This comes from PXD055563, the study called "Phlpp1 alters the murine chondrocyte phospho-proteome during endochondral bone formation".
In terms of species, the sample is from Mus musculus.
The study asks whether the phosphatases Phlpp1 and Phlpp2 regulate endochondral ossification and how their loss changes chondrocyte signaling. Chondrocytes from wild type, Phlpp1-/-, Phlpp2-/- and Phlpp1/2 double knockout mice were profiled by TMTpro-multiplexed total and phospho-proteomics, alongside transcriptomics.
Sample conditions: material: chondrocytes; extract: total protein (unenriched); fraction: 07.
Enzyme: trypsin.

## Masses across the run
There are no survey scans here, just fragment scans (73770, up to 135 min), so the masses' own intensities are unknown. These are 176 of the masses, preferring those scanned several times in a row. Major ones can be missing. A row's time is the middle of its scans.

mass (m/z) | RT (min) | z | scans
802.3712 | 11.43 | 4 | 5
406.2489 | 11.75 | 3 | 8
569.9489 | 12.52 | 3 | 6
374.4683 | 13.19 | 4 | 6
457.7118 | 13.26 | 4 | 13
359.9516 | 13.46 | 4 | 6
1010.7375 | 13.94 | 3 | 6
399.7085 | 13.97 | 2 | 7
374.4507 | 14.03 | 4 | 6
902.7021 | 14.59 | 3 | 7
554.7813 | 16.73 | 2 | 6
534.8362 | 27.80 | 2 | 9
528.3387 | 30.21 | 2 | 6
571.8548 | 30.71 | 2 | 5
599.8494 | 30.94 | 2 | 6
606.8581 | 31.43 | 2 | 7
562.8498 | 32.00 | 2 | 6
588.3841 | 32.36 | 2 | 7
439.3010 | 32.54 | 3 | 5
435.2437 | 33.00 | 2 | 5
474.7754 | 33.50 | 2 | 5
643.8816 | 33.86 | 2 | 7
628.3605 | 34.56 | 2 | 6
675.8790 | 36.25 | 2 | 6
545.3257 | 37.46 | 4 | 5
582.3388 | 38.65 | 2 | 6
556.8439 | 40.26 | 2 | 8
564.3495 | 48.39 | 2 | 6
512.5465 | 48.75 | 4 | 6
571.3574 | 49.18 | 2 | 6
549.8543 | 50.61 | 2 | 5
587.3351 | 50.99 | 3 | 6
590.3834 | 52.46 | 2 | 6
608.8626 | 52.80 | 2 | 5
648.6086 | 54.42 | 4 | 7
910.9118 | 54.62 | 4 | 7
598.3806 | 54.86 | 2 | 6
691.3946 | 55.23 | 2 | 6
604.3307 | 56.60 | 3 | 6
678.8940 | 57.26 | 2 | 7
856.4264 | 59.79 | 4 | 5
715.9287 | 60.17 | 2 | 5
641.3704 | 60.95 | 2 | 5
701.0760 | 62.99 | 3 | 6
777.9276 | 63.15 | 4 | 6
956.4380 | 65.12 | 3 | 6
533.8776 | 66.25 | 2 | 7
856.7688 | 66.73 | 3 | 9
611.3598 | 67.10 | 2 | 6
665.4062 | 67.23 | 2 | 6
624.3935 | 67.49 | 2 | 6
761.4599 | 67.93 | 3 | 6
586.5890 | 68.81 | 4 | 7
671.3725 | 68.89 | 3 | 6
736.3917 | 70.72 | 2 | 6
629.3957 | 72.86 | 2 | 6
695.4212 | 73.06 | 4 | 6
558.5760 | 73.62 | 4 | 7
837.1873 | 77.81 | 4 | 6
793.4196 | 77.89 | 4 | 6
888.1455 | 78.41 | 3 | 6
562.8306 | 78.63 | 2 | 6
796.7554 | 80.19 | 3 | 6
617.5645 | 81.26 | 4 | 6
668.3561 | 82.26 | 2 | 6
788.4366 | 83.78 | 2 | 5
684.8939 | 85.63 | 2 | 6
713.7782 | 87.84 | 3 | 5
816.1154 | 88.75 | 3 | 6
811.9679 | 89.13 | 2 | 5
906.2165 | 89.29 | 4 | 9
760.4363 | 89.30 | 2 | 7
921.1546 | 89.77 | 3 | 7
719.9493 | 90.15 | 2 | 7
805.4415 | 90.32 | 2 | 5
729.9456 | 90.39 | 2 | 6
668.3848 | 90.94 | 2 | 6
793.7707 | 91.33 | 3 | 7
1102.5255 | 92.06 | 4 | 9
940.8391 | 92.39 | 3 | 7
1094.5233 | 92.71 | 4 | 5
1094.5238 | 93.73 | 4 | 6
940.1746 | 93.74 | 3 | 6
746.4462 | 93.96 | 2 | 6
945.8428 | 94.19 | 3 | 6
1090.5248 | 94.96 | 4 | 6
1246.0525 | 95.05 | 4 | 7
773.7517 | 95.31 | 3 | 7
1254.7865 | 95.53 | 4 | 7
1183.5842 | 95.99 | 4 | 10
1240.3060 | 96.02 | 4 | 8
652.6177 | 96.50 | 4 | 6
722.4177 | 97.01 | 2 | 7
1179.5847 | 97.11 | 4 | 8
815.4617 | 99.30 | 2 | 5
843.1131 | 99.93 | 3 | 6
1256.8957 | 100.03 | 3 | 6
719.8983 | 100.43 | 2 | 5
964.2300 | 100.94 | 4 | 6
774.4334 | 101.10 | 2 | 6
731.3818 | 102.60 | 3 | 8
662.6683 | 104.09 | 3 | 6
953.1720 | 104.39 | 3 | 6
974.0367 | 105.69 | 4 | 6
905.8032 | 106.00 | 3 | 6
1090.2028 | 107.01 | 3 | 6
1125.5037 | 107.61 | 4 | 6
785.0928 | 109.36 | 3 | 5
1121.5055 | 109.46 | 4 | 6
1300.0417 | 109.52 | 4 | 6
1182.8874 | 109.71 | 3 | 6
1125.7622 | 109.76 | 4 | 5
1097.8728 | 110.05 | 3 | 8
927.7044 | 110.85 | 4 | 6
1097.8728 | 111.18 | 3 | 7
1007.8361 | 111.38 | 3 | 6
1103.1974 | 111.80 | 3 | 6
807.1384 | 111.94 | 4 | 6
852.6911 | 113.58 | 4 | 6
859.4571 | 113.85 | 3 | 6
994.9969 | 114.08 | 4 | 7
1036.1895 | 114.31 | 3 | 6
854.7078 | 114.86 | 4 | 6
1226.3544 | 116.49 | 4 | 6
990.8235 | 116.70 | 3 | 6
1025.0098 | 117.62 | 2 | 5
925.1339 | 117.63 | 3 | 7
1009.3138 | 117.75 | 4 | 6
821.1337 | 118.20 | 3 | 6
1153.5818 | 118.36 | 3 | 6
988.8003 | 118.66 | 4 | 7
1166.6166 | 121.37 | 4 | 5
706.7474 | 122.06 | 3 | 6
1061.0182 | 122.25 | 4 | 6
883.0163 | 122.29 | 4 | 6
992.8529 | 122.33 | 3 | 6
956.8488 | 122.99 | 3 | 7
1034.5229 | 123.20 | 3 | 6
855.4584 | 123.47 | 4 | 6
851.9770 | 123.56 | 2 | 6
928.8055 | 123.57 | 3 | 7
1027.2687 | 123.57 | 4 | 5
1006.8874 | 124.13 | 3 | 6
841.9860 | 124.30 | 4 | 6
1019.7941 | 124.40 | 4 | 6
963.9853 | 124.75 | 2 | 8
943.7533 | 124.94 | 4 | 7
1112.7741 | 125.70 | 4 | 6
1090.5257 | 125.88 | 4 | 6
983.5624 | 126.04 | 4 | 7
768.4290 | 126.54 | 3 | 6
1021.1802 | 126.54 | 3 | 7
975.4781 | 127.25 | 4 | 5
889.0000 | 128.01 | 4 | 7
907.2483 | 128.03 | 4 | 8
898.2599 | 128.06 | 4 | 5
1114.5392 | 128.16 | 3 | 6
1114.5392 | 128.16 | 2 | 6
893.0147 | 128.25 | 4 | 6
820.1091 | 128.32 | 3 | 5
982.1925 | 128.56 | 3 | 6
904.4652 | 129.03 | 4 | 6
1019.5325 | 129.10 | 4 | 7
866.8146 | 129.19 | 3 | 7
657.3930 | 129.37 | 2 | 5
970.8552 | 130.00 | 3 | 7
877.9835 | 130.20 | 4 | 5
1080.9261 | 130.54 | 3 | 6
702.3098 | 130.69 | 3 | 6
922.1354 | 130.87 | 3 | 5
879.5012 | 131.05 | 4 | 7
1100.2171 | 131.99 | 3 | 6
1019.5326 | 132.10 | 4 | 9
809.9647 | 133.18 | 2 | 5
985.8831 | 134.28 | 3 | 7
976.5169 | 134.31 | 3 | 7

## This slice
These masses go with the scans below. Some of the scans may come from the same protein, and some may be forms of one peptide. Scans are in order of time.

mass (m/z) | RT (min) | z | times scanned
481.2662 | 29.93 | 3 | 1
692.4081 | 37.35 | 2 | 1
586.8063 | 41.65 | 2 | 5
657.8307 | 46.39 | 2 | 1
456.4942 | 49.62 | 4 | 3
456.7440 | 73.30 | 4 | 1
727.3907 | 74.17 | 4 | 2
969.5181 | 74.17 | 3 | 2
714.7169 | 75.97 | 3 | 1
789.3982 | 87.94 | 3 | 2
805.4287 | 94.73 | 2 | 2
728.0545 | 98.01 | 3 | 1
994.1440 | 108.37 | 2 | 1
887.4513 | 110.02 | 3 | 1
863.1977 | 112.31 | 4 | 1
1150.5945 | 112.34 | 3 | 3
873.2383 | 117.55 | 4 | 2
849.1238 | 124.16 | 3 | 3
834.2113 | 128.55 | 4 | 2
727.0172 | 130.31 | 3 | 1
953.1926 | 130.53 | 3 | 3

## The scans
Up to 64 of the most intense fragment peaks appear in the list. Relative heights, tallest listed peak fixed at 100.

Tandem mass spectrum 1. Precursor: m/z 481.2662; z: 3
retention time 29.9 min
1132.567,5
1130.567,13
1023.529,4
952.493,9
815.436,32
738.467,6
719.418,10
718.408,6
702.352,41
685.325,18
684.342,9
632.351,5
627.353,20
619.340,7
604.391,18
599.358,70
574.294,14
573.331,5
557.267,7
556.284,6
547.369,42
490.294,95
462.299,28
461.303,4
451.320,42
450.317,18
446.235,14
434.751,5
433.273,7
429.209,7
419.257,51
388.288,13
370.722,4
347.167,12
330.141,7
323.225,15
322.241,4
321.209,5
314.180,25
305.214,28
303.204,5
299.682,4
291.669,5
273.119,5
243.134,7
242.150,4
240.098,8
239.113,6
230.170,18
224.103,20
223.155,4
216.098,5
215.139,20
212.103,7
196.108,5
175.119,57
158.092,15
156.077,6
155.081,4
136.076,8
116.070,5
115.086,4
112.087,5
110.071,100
What each peak is:
175.119  y(1)
347.167  y(3)
446.235  y(4)
574.294  y(5)
702.352  y(6)
815.436  y(7)
952.493  y(8)
1023.529  y(9)
419.257  b(1)
490.294  b(2)
627.353  b(3)
314.180  b(3)^2
370.722  b(4)^2
434.751  b(5)^2
158.092  y(1)-NH3
273.119  y(2)-NH3
330.141  y(3)-NH3
429.209  y(4)-NH3
556.284  y(5)-H2O
557.267  y(5)-NH3
684.342  y(6)-H2O
685.325  y(6)-NH3
462.299  a(2)
599.358  a(3)
242.150  int IQ
110.071  imm H
112.087  imm R-NH3
305.214  cleaved tag
Putative IDs:
#1 (tmtpro)-NAHIQQVGDR	99%
Source protein: Clathrin heavy chain 1 (Cltc, Q68FD5)

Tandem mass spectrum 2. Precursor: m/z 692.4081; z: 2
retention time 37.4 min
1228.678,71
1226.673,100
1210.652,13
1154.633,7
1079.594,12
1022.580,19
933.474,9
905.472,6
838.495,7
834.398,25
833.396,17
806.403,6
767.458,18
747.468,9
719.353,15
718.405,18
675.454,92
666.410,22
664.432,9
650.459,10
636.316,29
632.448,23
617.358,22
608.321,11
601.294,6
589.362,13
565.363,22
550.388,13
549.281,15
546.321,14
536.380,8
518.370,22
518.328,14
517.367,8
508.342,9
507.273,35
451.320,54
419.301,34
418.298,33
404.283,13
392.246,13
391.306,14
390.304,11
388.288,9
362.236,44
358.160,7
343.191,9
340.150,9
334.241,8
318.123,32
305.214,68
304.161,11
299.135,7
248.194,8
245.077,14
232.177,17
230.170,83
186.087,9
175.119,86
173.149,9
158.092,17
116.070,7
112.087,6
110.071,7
What each peak is:
451.320  y(1)
508.342  y(2)
565.363  y(3)
666.410  y(4)
767.458  y(5)
838.495  y(6)
1022.580  y(8)
362.236  b(1)
546.321  b(3)
617.358  b(4)
718.405  b(5)
334.241  a(1)
518.328  a(3)
589.362  a(4)
305.214  cleaved tag
Putative IDs:
#1 (tmtpro)-GPSATTGGK(tmtpro)	99%
Source protein: Protein scribble homolog (Scrib, Q80U72)

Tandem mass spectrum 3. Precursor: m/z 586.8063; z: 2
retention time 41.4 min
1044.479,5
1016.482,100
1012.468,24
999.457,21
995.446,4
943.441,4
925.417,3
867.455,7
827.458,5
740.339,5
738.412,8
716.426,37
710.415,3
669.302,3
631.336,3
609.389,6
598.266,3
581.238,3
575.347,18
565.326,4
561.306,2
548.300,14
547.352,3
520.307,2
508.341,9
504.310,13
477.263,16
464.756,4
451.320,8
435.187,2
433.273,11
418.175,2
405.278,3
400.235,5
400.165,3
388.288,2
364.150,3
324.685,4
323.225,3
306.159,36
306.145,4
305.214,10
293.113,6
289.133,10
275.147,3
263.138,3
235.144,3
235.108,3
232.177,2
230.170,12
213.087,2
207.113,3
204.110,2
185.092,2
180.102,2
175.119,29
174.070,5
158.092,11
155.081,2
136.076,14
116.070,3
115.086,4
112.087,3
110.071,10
What each peak is:
175.119  y(1)
306.159  y(2)
598.266  y(4)
669.302  y(5)
740.339  y(6)
433.273  b(1)
504.310  b(2)
575.347  b(3)
738.412  b(4)
867.455  b(5)
158.092  y(1)-NH3
289.133  y(2)-NH3
418.175  y(3)-NH3
581.238  y(4)-NH3
405.278  a(1)
547.352  a(3)
710.415  a(4)
306.145  int AAY
364.150  int AYE
435.187  int AAYE
112.087  imm R-NH3
136.076  imm Y
305.214  cleaved tag
Putative IDs:
#1 (tmtpro)-QAAYEMR	99%
Source protein: 5'-3' exoribonuclease 2 (Xrn2, Q9DBR1)

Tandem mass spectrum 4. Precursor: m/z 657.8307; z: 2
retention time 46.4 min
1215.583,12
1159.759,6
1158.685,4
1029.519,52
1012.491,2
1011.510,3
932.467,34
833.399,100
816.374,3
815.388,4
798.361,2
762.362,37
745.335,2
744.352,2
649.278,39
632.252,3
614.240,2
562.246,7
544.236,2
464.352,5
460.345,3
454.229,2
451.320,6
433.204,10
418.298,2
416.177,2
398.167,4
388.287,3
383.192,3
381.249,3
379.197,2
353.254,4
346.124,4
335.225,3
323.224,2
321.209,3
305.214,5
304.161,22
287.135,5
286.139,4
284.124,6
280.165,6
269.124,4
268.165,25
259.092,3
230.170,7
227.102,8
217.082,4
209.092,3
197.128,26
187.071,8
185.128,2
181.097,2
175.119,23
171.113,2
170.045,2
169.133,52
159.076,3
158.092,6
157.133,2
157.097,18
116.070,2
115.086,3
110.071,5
What each peak is:
175.119  y(1)
304.161  y(2)
433.204  y(3)
562.246  y(4)
649.278  y(5)
762.362  y(6)
158.092  y(1)-NH3
287.135  y(2)-NH3
416.177  y(3)-NH3
544.236  y(4)-H2O
632.252  y(5)-NH3
744.352  y(6)-H2O
745.335  y(6)-NH3
346.124  int SEE
305.214  cleaved tag
Putative IDs:
#1 (tmtpro)-M(ox)TLSEEER	98%
Source protein: Zinc finger homeobox protein 3 (Zfhx3, Q61329)

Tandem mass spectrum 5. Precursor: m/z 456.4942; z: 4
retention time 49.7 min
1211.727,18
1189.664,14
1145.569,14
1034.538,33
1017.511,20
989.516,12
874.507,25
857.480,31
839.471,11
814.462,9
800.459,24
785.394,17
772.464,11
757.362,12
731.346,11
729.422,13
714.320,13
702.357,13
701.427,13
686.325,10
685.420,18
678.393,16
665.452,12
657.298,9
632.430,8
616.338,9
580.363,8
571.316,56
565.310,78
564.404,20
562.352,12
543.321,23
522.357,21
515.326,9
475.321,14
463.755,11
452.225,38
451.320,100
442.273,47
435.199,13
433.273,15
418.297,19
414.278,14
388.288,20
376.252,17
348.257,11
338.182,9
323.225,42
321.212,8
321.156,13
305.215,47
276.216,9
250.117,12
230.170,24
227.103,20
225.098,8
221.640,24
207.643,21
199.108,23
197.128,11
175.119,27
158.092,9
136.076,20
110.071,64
What each peak is:
175.119  y(1)
338.182  y(2)
452.225  y(3)
565.310  y(4)
678.393  y(5)
442.273  b(1)
221.640  b(1)^2
616.338  b(3)
729.422  b(4)
800.459  b(5)
857.480  b(6)
1017.511  b(7)
1145.569  b(8)
158.092  y(1)-NH3
321.156  y(2)-NH3
435.199  y(3)-NH3
839.471  b(6)-H2O
414.278  a(1)
701.427  a(4)
772.464  a(5)
989.516  a(7)
110.071  imm H
136.076  imm Y
305.215  cleaved tag
Putative IDs:
#1 (tmtpro)-HSSLAGC(cam)QIINYR	99%
Source protein: Clathrin heavy chain 1 (Cltc, Q68FD5)

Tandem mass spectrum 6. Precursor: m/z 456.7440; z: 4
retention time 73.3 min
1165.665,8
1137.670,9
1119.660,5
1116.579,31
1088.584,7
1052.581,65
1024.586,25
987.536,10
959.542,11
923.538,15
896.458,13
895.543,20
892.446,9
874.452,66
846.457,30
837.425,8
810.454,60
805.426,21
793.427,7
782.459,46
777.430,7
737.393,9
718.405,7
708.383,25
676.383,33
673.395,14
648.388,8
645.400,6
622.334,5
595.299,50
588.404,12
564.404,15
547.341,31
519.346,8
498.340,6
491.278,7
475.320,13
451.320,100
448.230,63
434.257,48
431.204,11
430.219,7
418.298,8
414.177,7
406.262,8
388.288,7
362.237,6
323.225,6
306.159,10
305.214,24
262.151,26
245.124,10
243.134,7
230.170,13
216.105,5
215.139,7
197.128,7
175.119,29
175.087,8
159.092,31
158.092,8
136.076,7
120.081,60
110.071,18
What each peak is:
175.119  y(1)
262.151  y(2)
448.230  y(3)
595.299  y(4)
708.383  y(5)
837.425  y(6)
737.393  b(3)
874.452  b(4)
987.536  b(5)
1116.579  b(6)
158.092  y(1)-NH3
245.124  y(2)-NH3
430.219  y(3)-H2O
431.204  y(3)-NH3
216.105  y(3)-NH3^2
673.395  b(3)-CH4SO
810.454  b(4)-CH4SO
923.538  b(5)-CH4SO
1052.581  b(6)-CH4SO
1165.665  b(7)-CH4SO
846.457  a(4)
959.542  a(5)
1088.584  a(6)
110.071  imm H
120.081  imm F
159.092  imm W
305.214  cleaved tag
Putative IDs:
#1 (tmtpro)-M(ox)REHLELFWSR	99%
Source protein: Clathrin heavy chain 1 (Cltc, Q68FD5)

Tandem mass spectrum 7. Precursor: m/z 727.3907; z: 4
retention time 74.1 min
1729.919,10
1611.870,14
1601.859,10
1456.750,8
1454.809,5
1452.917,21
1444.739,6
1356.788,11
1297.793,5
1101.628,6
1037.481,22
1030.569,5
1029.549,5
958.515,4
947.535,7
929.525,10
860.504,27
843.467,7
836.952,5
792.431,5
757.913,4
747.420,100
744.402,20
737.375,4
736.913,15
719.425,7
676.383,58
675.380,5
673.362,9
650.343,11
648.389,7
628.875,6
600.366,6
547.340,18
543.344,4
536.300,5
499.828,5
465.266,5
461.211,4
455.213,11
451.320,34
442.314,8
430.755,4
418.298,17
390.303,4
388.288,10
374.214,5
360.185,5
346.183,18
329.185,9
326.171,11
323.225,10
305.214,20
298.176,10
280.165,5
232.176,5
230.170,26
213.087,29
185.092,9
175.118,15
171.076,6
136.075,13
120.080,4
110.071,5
What each peak is:
451.320  y(1)
442.314  y(2)^2
499.828  y(3)^2
543.344  y(4)^2
600.366  y(5)^2
628.875  y(6)^2
736.913  y(8)^2
1601.859  y(9)
836.952  y(10)^2
1729.919  y(11)
418.298  b(1)
547.340  b(2)
676.383  b(3)
747.420  b(4)
860.504  b(5)
947.535  b(6)
1454.809  y(8)-H2O
792.431  y(9)-H2O^2
929.525  b(6)-H2O
1030.569  b(7)-H2O
390.303  a(1)
648.389  a(3)
719.425  a(4)
305.214  cleaved tag
Putative IDs:
#1 (tmtpro)-LEEALSTEGAEDTGNSDK(tmtpro)K(tmtpro)	99%
Source protein: Protein phosphatase 1G (Ppm1g, Q61074)

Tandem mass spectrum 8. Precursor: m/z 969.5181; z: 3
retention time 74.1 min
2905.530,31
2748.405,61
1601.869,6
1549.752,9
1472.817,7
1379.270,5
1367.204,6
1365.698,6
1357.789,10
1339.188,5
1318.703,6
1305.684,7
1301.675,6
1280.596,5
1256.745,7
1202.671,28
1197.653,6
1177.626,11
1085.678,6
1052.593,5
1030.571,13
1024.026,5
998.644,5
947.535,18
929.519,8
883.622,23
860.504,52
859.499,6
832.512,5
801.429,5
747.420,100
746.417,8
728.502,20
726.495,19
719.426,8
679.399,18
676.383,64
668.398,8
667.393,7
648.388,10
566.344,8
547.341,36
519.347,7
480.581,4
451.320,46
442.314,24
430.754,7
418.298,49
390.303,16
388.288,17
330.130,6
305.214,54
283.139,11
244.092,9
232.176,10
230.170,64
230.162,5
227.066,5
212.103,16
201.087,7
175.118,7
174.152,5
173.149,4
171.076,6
Same neutral mass as scan 7, in a different charge state and at about the same time. Recurring here: that scan's b(2), b(3), b(4), b(5), b(6), y(1), y(2)^2 and y(9).
What each peak is:
451.320  y(1)
883.622  y(2)
442.314  y(2)^2
998.644  y(3)
1085.678  y(4)
1256.745  y(6)
1357.789  y(7)
679.399  y(7)^2
1472.817  y(8)
1601.869  y(9)
801.429  y(9)^2
1024.026  y(14)^2
418.298  b(1)
547.341  b(2)
676.383  b(3)
747.420  b(4)
860.504  b(5)
947.535  b(6)
1177.626  b(8)
1305.684  b(10)
1549.752  b(12)
929.519  b(6)-H2O
1030.571  b(7)-H2O
390.303  a(1)
519.347  a(2)
648.388  a(3)
719.426  a(4)
832.512  a(5)
201.087  int EA
330.130  int EEA
305.214  cleaved tag
Putative IDs:
#1 (tmtpro)-LEEALSTEGAEDTGNSDK(tmtpro)K(tmtpro)	99%
Source protein: Protein phosphatase 1G (Ppm1g, Q61074)

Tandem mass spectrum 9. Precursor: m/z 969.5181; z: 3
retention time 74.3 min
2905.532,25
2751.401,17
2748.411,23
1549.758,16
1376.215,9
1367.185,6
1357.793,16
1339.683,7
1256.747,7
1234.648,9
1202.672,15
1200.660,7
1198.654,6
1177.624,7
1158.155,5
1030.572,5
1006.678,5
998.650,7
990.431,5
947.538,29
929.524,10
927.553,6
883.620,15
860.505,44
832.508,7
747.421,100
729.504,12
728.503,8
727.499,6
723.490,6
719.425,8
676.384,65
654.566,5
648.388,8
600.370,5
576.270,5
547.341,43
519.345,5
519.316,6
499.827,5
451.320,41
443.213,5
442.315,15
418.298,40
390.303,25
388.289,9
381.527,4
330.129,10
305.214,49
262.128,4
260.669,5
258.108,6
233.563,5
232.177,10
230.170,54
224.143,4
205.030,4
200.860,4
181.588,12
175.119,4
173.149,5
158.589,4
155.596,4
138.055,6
Same precursor as scan 8 and at about the same time. Recurring here: scan 8's b(8), b(12), y(1), y(2), y(2)^2, y(3), y(6) and y(7).
What each peak is:
451.320  y(1)
883.620  y(2)
442.315  y(2)^2
998.650  y(3)
499.827  y(3)^2
600.370  y(5)^2
1256.747  y(6)
1357.793  y(7)
418.298  b(1)
547.341  b(2)
676.384  b(3)
747.421  b(4)
860.505  b(5)
947.538  b(6)
1177.624  b(8)
1234.648  b(9)
1549.758  b(12)
929.524  b(6)-H2O
1030.572  b(7)-H2O
390.303  a(1)
519.345  a(2)
648.388  a(3)
719.425  a(4)
832.508  a(5)
258.108  int EGA
330.129  int EEA
443.213  int EEAL
305.214  cleaved tag
Putative IDs:
#1 (tmtpro)-LEEALSTEGAEDTGNSDK(tmtpro)K(tmtpro)	99%
Source protein: Protein phosphatase 1G (Ppm1g, Q61074)

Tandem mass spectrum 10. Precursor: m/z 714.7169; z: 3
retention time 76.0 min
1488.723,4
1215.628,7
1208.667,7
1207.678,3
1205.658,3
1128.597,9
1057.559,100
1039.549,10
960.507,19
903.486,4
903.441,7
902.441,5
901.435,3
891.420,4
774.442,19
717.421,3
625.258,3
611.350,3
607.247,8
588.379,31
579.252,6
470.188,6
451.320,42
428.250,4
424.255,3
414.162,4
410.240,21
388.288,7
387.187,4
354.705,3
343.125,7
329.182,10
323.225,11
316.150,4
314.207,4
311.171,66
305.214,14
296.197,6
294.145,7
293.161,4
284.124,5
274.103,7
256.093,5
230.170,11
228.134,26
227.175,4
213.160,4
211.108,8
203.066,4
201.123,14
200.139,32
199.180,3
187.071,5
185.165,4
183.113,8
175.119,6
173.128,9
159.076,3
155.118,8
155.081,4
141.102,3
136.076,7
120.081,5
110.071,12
What each peak is:
451.320  y(1)
588.379  y(2)
717.421  y(3)
774.442  y(4)
903.486  y(5)
960.507  y(6)
1057.559  y(7)
1128.597  y(8)
1215.628  y(9)
1488.723  y(12)
228.134  b(2)
329.182  b(3)
428.250  b(4)
1039.549  y(7)-H2O
211.108  b(2)-NH3
311.171  b(3)-H2O
410.240  b(4)-H2O
200.139  a(2)
155.081  int PG
159.076  int AS
173.128  int TV-CO
183.113  int TV-H2O
185.165  int VI-CO
187.071  int DA
199.180  int IL-CO
201.123  int TV
203.066  int SD
213.160  int VI
227.175  int IL
256.093  int SDA-H2O
274.103  int SDA
284.124  int PGE
296.197  int LTV-H2O
314.207  int LTV
316.150  int LSD
387.187  int LSDA
470.188  int PGEGE
607.247  int PGEGEH
110.071  imm H
305.214  cleaved tag
Putative IDs:
#1 NLTVILSDASAPGEGEHK(tmtpro)	99%
Source protein: 5'-3' exoribonuclease 2 (Xrn2, Q9DBR1)

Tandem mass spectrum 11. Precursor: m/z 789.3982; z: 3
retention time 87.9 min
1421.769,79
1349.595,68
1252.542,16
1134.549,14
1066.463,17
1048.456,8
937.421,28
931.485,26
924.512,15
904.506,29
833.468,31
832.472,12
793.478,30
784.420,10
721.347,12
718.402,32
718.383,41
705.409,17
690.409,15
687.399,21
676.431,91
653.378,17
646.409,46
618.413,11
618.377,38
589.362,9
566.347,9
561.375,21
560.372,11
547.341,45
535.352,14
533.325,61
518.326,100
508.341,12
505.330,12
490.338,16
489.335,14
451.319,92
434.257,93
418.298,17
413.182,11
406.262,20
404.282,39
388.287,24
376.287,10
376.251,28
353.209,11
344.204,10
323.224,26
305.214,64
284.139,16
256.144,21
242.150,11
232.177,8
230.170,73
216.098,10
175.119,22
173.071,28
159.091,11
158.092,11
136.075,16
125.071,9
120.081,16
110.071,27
What each peak is:
175.119  y(1)
721.347  y(7)
937.421  y(9)
1066.463  y(10)
1252.542  y(11)
1349.595  y(12)
434.257  b(1)
547.341  b(2)
618.377  b(3)
705.409  b(4)
833.468  b(5)
904.506  b(6)
158.092  y(1)-NH3
1048.456  y(10)-H2O
687.399  b(4)-H2O
406.262  a(1)
413.182  int PWE
159.091  imm W
305.214  cleaved tag
Putative IDs:
#1 (tmtpro)-ELASQALPWESESAETTGR	99%
Source protein: Protein scribble homolog (Scrib, Q80U72)

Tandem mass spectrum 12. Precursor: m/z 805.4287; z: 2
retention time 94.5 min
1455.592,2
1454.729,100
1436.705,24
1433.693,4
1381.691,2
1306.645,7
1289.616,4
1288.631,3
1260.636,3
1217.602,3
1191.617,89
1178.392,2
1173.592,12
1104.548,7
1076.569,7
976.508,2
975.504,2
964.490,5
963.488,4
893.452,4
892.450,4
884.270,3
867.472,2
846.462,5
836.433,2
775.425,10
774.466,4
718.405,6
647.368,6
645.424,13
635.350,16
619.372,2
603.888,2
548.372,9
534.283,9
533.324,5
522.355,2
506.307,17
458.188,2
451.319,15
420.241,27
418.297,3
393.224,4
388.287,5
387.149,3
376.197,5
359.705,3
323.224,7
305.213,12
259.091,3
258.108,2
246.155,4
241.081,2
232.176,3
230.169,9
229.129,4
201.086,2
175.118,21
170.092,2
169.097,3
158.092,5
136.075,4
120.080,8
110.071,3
What each peak is:
175.118  y(1)
246.155  y(2)
393.224  y(3)
506.307  y(4)
635.350  y(5)
892.450  y(8)
963.488  y(9)
1076.569  y(10)
420.241  b(1)
534.283  b(2)
647.368  b(3)
718.405  b(4)
775.425  b(5)
846.462  b(6)
975.504  b(7)
1104.548  b(8)
158.092  y(1)-NH3
229.129  y(2)-NH3
376.197  y(3)-NH3
1173.592  y(11)-NH3
619.372  a(3)
258.108  int GAE
387.149  int GAEE
120.080  imm F
305.213  cleaved tag
893.452  y(8) 13C
976.508  b(7) 13C
Putative IDs:
#1 (tmtpro)-N(deam)NLAGAEELFAR	98%
Source protein: Clathrin heavy chain 1 (Cltc, Q68FD5)

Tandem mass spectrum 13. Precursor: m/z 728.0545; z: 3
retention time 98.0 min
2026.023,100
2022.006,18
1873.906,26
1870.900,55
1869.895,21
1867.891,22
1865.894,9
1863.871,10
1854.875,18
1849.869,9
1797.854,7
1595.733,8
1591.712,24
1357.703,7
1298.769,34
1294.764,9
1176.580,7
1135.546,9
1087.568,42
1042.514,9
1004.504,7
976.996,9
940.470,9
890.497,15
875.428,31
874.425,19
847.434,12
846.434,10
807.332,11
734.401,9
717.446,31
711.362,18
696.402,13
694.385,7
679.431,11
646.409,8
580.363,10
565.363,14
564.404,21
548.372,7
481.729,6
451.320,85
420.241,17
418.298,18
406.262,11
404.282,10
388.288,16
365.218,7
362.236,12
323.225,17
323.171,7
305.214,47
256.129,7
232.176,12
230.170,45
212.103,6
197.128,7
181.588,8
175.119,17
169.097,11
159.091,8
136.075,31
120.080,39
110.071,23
What each peak is:
451.320  y(1)
580.363  y(2)
679.431  y(3)
1357.703  y(9)
362.236  b(1)
940.470  b(6)
120.080  imm F
305.214  cleaved tag
Putative IDs:
#1 (tmtpro)-GQFSTDELVAEVEK(tmtpro) plus a sodium ion in place of a proton (+21.982 Da), site not determined	40%
Source protein: Clathrin heavy chain 1 (Cltc, Q68FD5), if the peptide is right

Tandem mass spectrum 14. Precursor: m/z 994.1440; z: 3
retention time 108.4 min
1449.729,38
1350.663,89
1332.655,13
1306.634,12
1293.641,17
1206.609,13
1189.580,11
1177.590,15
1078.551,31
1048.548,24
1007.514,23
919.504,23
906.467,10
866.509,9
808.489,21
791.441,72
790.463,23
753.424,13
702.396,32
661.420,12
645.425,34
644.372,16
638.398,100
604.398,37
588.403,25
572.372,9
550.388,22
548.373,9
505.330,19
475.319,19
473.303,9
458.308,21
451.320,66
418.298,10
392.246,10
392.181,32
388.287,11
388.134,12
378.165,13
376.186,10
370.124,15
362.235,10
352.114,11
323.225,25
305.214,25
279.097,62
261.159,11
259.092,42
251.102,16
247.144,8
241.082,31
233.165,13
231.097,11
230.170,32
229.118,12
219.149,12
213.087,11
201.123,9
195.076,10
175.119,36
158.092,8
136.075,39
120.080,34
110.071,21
What each peak is:
175.119  y(1)
702.396  y(6)
392.246  b(1)
505.330  b(2)
604.398  b(3)
661.420  b(4)
790.463  b(5)
919.504  b(6)
1048.548  b(7)
1177.590  b(8)
1306.634  b(9)
158.092  y(1)-NH3
638.398  y(6)-CH4SO
753.424  y(7)-CH4SO
866.509  y(8)-CH4SO
305.214  cleaved tag
Putative IDs:
#1 (tmtpro)-SLVGEEEEEEEEEEVLDPLGIM(ox)R	99%
Source protein: HCLS1-binding protein 3 (Hs1bp3, Q3TC93)

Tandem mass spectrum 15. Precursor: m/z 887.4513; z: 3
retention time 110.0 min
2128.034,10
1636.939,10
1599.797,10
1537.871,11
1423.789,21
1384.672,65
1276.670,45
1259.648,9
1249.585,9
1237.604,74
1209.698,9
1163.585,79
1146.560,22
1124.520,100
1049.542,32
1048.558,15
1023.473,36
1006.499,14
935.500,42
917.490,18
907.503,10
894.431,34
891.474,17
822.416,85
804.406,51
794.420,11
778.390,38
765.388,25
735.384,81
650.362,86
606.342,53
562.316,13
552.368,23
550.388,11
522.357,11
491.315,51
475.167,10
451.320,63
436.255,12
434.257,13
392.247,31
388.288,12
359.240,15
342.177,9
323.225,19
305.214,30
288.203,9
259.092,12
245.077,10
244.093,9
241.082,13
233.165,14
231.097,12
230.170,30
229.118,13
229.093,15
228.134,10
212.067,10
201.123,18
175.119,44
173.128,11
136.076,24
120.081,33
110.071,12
What each peak is:
175.119  y(1)
288.203  y(2)
359.240  y(3)
650.362  y(5)
765.388  y(6)
894.431  y(7)
1023.473  y(8)
1124.520  y(9)
1237.604  y(10)
1384.672  y(11)
392.247  b(1)
491.315  b(2)
606.342  b(3)
735.384  b(4)
822.416  b(5)
935.500  b(6)
1049.542  b(7)
1163.585  b(8)
1276.670  b(9)
804.406  b(5)-H2O
917.490  b(6)-H2O
1146.560  b(8)-NH3
1259.648  b(9)-NH3
794.420  a(5)
907.503  a(6)
173.128  int SL-CO
201.123  int SL
228.134  int LN
229.093  int NN
231.097  int TE
241.082  int EE-H2O
245.077  int N(deam)E
259.092  int EE
342.177  int LNN
475.167  int TEED
120.081  imm F
136.076  imm Y
305.214  cleaved tag
Putative IDs:
#1 (tmtpro)-SVN(deam)ESLNNLFITEEDYQALR	99%
Source protein: Clathrin heavy chain 1 (Cltc, Q68FD5)

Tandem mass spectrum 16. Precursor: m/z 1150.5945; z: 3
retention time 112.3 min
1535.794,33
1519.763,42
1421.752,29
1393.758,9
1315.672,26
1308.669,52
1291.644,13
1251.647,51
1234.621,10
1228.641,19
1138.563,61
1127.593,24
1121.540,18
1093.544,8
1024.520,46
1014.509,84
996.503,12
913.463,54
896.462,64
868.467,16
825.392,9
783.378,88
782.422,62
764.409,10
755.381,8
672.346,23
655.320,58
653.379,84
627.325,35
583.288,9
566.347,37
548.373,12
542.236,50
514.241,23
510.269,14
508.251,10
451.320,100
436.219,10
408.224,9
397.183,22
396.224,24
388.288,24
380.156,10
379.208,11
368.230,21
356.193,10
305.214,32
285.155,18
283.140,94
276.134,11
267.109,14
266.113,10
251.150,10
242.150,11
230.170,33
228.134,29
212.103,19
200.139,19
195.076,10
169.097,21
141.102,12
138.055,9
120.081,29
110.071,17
What each peak is:
451.320  y(1)
566.347  y(2)
653.379  y(3)
782.422  y(4)
913.463  y(5)
1014.509  y(6)
1127.593  y(7)
1228.641  y(8)
1315.672  y(9)
1519.763  y(11)
276.134  b(2)
542.236  b(4)
655.320  b(5)
783.378  b(6)
896.462  b(7)
1024.520  b(8)
1138.563  b(9)
1251.647  b(10)
1308.669  b(11)
1421.752  b(12)
1535.794  b(13)
764.409  y(4)-H2O
996.503  y(6)-H2O
1121.540  b(9)-NH3
1234.621  b(10)-NH3
1291.644  b(11)-NH3
514.241  a(4)
627.325  a(5)
755.381  a(6)
868.467  a(7)
1393.758  a(12)
141.102  int PA-CO
169.097  int PA
200.139  int NL-CO
212.103  int NP
228.134  int NL
242.150  int LQ
251.150  int HL
267.109  int EH
283.140  int NPA
285.155  int NLG
356.193  int LQN
379.208  int HLQ
396.224  int INPA
397.183  int NPAN
508.251  int QEHL
110.071  imm H
120.081  imm F
305.214  cleaved tag
Putative IDs:
#1 FQEHLQLQNLGINPANIGFSTLTMESDK(tmtpro)	99%
Source protein: Clathrin heavy chain 1 (Cltc, Q68FD5)

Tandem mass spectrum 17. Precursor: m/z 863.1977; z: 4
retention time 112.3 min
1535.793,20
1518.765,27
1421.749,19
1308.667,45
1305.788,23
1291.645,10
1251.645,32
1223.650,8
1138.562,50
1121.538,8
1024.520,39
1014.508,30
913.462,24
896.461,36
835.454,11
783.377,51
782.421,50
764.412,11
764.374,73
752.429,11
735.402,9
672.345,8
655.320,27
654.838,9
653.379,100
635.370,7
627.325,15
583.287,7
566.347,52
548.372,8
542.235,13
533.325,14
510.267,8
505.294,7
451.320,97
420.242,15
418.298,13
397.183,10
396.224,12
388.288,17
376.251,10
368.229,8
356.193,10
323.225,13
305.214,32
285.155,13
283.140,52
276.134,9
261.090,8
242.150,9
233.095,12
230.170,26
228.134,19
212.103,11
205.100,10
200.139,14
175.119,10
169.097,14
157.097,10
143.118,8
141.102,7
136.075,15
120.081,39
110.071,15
The same neutral mass as scan 16, in a different charge state and at about the same time. The peaks in common include scan 16's b(12), b(13), y(1), y(2), y(3), y(4), y(5) and y(6).
What each peak is:
451.320  y(1)
566.347  y(2)
653.379  y(3)
782.421  y(4)
913.462  y(5)
1014.508  y(6)
276.134  b(2)
542.235  b(4)
655.320  b(5)
783.377  b(6)
896.461  b(7)
1024.520  b(8)
1138.562  b(9)
1251.645  b(10)
1308.667  b(11)
654.838  b(11)^2
1421.749  b(12)
1535.793  b(13)
635.370  y(3)-H2O
764.412  y(4)-H2O
1121.538  b(9)-NH3
1291.645  b(11)-NH3
1518.765  b(13)-NH3
627.325  a(5)
1223.650  a(10)
141.102  int PA-CO
169.097  int PA
200.139  int NL-CO
205.100  int TM-CO
212.103  int NP
228.134  int NL
233.095  int TM
242.150  int LQ
261.090  int ME
283.140  int NPA
285.155  int NLG
356.193  int LQN
396.224  int INPA
397.183  int NPAN
110.071  imm H
120.081  imm F
305.214  cleaved tag
Putative IDs:
#1 FQEHLQLQNLGINPANIGFSTLTMESDK(tmtpro)	99%
Source protein: Clathrin heavy chain 1 (Cltc, Q68FD5)

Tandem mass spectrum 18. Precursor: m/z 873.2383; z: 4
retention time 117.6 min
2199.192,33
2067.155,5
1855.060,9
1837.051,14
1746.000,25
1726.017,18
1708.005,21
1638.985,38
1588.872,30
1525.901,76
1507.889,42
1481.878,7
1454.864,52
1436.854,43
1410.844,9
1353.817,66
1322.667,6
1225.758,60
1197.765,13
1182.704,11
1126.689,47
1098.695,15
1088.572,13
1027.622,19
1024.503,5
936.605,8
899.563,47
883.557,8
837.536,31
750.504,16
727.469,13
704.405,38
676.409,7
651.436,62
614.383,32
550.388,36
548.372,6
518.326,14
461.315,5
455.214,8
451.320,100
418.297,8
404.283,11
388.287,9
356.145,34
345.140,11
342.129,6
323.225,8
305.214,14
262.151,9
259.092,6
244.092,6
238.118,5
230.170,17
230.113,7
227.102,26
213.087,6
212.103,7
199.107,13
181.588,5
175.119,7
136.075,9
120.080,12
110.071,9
What each peak is:
451.320  y(1)
550.388  y(2)
651.436  y(3)
750.504  y(4)
837.536  y(5)
936.605  y(6)
461.315  b(1)
899.563  b(5)
1027.622  b(6)
1126.689  b(7)
1225.758  b(8)
1353.817  b(9)
1454.864  b(10)
1525.901  b(11)
1638.985  b(12)
1726.017  b(13)
1855.060  b(14)
2199.192  b(17)
1436.854  b(10)-H2O
1507.889  b(11)-H2O
1708.005  b(13)-H2O
1837.051  b(14)-H2O
2067.155  b(16)-NH3
1098.695  a(7)
1197.765  a(8)
199.107  int PE-CO
212.103  int QT-H2O
213.087  int DP
227.102  int PE
230.113  int QT
244.092  int DQ
259.092  int EE
342.129  int DPE
345.140  int TQD
356.145  int PEE
455.214  int PEEV
305.214  cleaved tag
Putative IDs:
#1 (tmtpro)-RPLIDQVVQTALSETQDPEEVSVTVK(tmtpro)	99%
Source protein: Clathrin heavy chain 1 (Cltc, Q68FD5)

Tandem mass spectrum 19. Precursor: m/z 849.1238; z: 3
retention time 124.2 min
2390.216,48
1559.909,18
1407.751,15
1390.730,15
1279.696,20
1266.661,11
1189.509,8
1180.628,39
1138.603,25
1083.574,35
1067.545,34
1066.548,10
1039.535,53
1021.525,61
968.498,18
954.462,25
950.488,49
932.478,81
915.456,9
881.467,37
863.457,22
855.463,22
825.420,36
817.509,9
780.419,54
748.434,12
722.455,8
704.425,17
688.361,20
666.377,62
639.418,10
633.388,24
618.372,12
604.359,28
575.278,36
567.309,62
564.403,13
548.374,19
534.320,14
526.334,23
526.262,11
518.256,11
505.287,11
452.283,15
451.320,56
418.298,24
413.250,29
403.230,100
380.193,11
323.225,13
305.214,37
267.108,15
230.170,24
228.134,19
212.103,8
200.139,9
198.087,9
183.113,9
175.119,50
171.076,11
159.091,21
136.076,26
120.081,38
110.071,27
What each peak is:
175.119  y(1)
403.230  y(3)
518.256  y(4)
575.278  y(5)
688.361  y(6)
825.420  y(7)
954.462  y(8)
1067.545  y(9)
1180.628  y(10)
1279.696  y(11)
1407.751  y(12)
452.283  b(1)
567.309  b(2)
666.377  b(3)
780.419  b(4)
881.467  b(5)
968.498  b(6)
1039.535  b(7)
1138.603  b(8)
1266.661  b(9)
1390.730  y(12)-NH3
863.457  b(5)-H2O
950.488  b(6)-H2O
1021.525  b(7)-H2O
200.139  int VQ-CO
228.134  int VQ
267.108  int EH
380.193  int IEH
110.071  imm H
120.081  imm F
305.214  cleaved tag
Putative IDs:
#1 (tmtpro)-FDVNTSAVQVLIEHIGN(deam)LDR	99%
Source protein: Clathrin heavy chain 1 (Cltc, Q68FD5)

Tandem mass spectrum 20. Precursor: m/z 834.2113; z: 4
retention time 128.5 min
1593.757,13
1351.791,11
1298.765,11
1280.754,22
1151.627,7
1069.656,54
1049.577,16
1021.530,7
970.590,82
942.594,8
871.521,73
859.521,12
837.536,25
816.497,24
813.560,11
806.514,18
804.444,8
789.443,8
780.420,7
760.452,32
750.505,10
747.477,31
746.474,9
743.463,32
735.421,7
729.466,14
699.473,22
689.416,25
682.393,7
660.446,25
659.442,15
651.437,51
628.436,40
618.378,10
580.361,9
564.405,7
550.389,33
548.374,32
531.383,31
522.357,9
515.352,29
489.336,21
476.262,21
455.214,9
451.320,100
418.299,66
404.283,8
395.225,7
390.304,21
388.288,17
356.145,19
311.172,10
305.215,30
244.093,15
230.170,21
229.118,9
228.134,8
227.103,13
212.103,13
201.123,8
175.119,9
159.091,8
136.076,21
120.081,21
Relative to scan 18, the neutral mass is about 156.11 Da lighter. The peaks in common include scan 18's y(1), y(2), y(3), y(4) and y(5). Shifted by that mass: that scan's b(5) to 743.463 (b(4) here), b(6) to 871.521 (b(5) here), b(7) to 970.590 (b(6) here), b(8) to 1069.656 (b(7) here), b(10) to 1298.765 (b(9) here).
What each peak is:
451.320  y(1)
550.389  y(2)
651.437  y(3)
750.505  y(4)
837.536  y(5)
515.352  b(2)
628.436  b(3)
743.463  b(4)
871.521  b(5)
970.590  b(6)
1069.656  b(7)
1298.765  b(9)
1280.754  b(9)-H2O
1351.791  b(10)-H2O
942.594  a(6)
201.123  int LS
227.103  int PE
228.134  int QV
229.118  int ID
244.093  int DQ
356.145  int PEE
455.214  int PEEV
305.215  cleaved tag
Putative IDs:
#1 (tmtpro)-PLIDQVVQTALSETQDPEEVSVTVK(tmtpro)	95%
Source protein: Clathrin heavy chain 1 (Cltc, Q68FD5)

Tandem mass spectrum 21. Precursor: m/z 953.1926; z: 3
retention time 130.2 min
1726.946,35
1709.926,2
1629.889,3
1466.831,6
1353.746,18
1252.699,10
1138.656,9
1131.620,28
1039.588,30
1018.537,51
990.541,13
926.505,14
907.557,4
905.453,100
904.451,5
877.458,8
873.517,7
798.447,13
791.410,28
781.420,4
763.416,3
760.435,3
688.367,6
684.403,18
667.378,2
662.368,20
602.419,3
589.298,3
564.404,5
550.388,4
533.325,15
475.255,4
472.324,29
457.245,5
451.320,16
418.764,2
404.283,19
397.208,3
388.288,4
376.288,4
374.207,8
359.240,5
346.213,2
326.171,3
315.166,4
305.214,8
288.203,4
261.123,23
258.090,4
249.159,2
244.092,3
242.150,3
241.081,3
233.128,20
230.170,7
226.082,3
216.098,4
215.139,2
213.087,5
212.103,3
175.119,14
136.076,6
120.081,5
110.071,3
What each peak is:
175.119  y(1)
288.203  y(2)
359.240  y(3)
472.324  y(4)
684.403  y(6)
798.447  y(7)
926.505  y(8)
1039.588  y(9)
1138.656  y(10)
1252.699  y(11)
1353.746  y(12)
1466.831  y(13)
1629.889  y(14)
1726.946  y(15)
404.283  b(1)
533.325  b(2)
662.368  b(3)
791.410  b(4)
905.453  b(5)
1018.537  b(6)
1131.620  b(7)
667.378  y(6)-NH3
781.420  y(7)-NH3
1709.926  y(15)-NH3
376.288  a(1)
763.416  a(4)
877.458  a(5)
990.541  a(6)
212.103  int NP
213.087  int PD
215.139  int IT
216.098  int TN
226.082  int EN-H2O
233.128  int PY-CO
242.150  int LQ
244.092  int EN
261.123  int PY
315.166  int TNV
326.171  int PDL
374.207  int IPY
397.208  int PDLA
475.255  int PYIT
589.298  int PYITN
688.367  int PYITNV
136.076  imm Y
305.214  cleaved tag
Putative IDs:
#1 (tmtpro)-VEEENIIPYITNVLQNPDLALR	99%
Source protein: Clathrin heavy chain 1 (Cltc, Q68FD5)

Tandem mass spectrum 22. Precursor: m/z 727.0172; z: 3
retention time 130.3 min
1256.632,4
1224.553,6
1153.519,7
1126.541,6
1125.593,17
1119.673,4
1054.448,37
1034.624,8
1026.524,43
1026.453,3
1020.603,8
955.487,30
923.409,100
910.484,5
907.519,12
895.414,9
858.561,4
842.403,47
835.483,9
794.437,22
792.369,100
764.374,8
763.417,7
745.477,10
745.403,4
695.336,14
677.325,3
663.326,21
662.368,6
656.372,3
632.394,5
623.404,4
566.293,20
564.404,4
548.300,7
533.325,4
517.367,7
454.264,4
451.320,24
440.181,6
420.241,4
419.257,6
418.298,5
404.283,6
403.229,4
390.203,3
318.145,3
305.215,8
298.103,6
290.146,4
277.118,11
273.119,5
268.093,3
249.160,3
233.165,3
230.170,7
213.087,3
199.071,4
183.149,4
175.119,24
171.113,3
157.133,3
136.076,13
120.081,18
What each peak is:
175.119  y(1)
290.146  y(2)
403.229  y(3)
566.293  y(4)
695.336  y(5)
842.403  y(6)
955.487  y(7)
1026.524  y(8)
1125.593  y(9)
1256.632  y(10)
419.257  b(1)
548.300  b(2)
663.326  b(3)
792.369  b(4)
923.409  b(5)
1054.448  b(6)
1153.519  b(7)
1224.553  b(8)
273.119  y(2)-NH3
677.325  y(5)-H2O
764.374  a(4)
895.414  a(5)
1026.453  a(6)
171.113  int VA
277.118  int FE
390.203  int IFE
440.181  int FEY
120.081  imm F
136.076  imm Y
305.215  cleaved tag
Putative IDs:
#1 (tmtpro)-NEDEMMVAIFEYIDR	99%
Source protein: 5'-3' exoribonuclease 2 (Xrn2, Q9DBR1)

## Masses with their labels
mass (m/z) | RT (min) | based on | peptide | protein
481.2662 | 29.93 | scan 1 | (tmtpro)-NAHIQQVGDR | Cltc
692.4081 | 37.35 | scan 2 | (tmtpro)-GPSATTGGK(tmtpro) | Scrib
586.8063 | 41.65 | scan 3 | (tmtpro)-QAAYEMR | Xrn2
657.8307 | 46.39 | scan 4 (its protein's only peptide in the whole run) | (tmtpro)-M(ox)TLSEEER | Zfhx3 (rests on one peptide)
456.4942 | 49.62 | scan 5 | (tmtpro)-HSSLAGC(cam)QIINYR | Cltc
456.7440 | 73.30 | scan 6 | (tmtpro)-M(ox)REHLELFWSR | Cltc
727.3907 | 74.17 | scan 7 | (tmtpro)-LEEALSTEGAEDTGNSDK(tmtpro)K(tmtpro) | Ppm1g
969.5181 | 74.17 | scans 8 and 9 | (tmtpro)-LEEALSTEGAEDTGNSDK(tmtpro)K(tmtpro) | Ppm1g
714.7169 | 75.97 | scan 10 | NLTVILSDASAPGEGEHK(tmtpro) | Xrn2
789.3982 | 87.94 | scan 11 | (tmtpro)-ELASQALPWESESAETTGR | Scrib
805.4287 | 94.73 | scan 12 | (tmtpro)-N(deam)NLAGAEELFAR | Cltc
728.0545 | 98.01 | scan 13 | (tmtpro)-GQFSTDELVAEVEK(tmtpro), carrying a sodium ion in place of a proton (+21.982 Da) at an undetermined site (only a guess) | Cltc, if the peptide is right
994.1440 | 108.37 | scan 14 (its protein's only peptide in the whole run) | (tmtpro)-SLVGEEEEEEEEEEVLDPLGIM(ox)R | Hs1bp3 (rests on one peptide)
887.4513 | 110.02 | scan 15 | (tmtpro)-SVN(deam)ESLNNLFITEEDYQALR | Cltc
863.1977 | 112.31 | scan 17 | FQEHLQLQNLGINPANIGFSTLTMESDK(tmtpro) | Cltc
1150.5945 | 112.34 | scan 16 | FQEHLQLQNLGINPANIGFSTLTMESDK(tmtpro) | Cltc
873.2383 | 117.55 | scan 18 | (tmtpro)-RPLIDQVVQTALSETQDPEEVSVTVK(tmtpro) | Cltc
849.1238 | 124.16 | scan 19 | (tmtpro)-FDVNTSAVQVLIEHIGN(deam)LDR | Cltc
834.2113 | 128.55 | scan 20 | (tmtpro)-PLIDQVVQTALSETQDPEEVSVTVK(tmtpro) | Cltc
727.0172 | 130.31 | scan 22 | (tmtpro)-NEDEMMVAIFEYIDR | Xrn2
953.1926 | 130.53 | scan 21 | (tmtpro)-VEEENIIPYITNVLQNPDLALR | Cltc

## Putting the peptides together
- Scans 1, 5, 6, 12, 15, 16, 17, 18, 19, 20 and 21: 10 peptides of Clathrin heavy chain 1 (Cltc, Q68FD5). These scans cover residues 9-36, 145-157, 329-350, 355-366, 968-993, 1075-1094, 1195-1204, 1332-1342 and 1462-1481 of its 1675 residues. Scan 13 may belong here too.
- Scans 2 and 11: 2 peptides of Protein scribble homolog (Scrib, Q80U72). These scans cover residues 1227-1245 and 1269-1277 of its 1665 residues.
- Scans 3, 10 and 22: 3 peptides of 5'-3' exoribonuclease 2 (Xrn2, Q9DBR1). These scans cover residues 73-87, 190-207 and 459-465 of its 951 residues.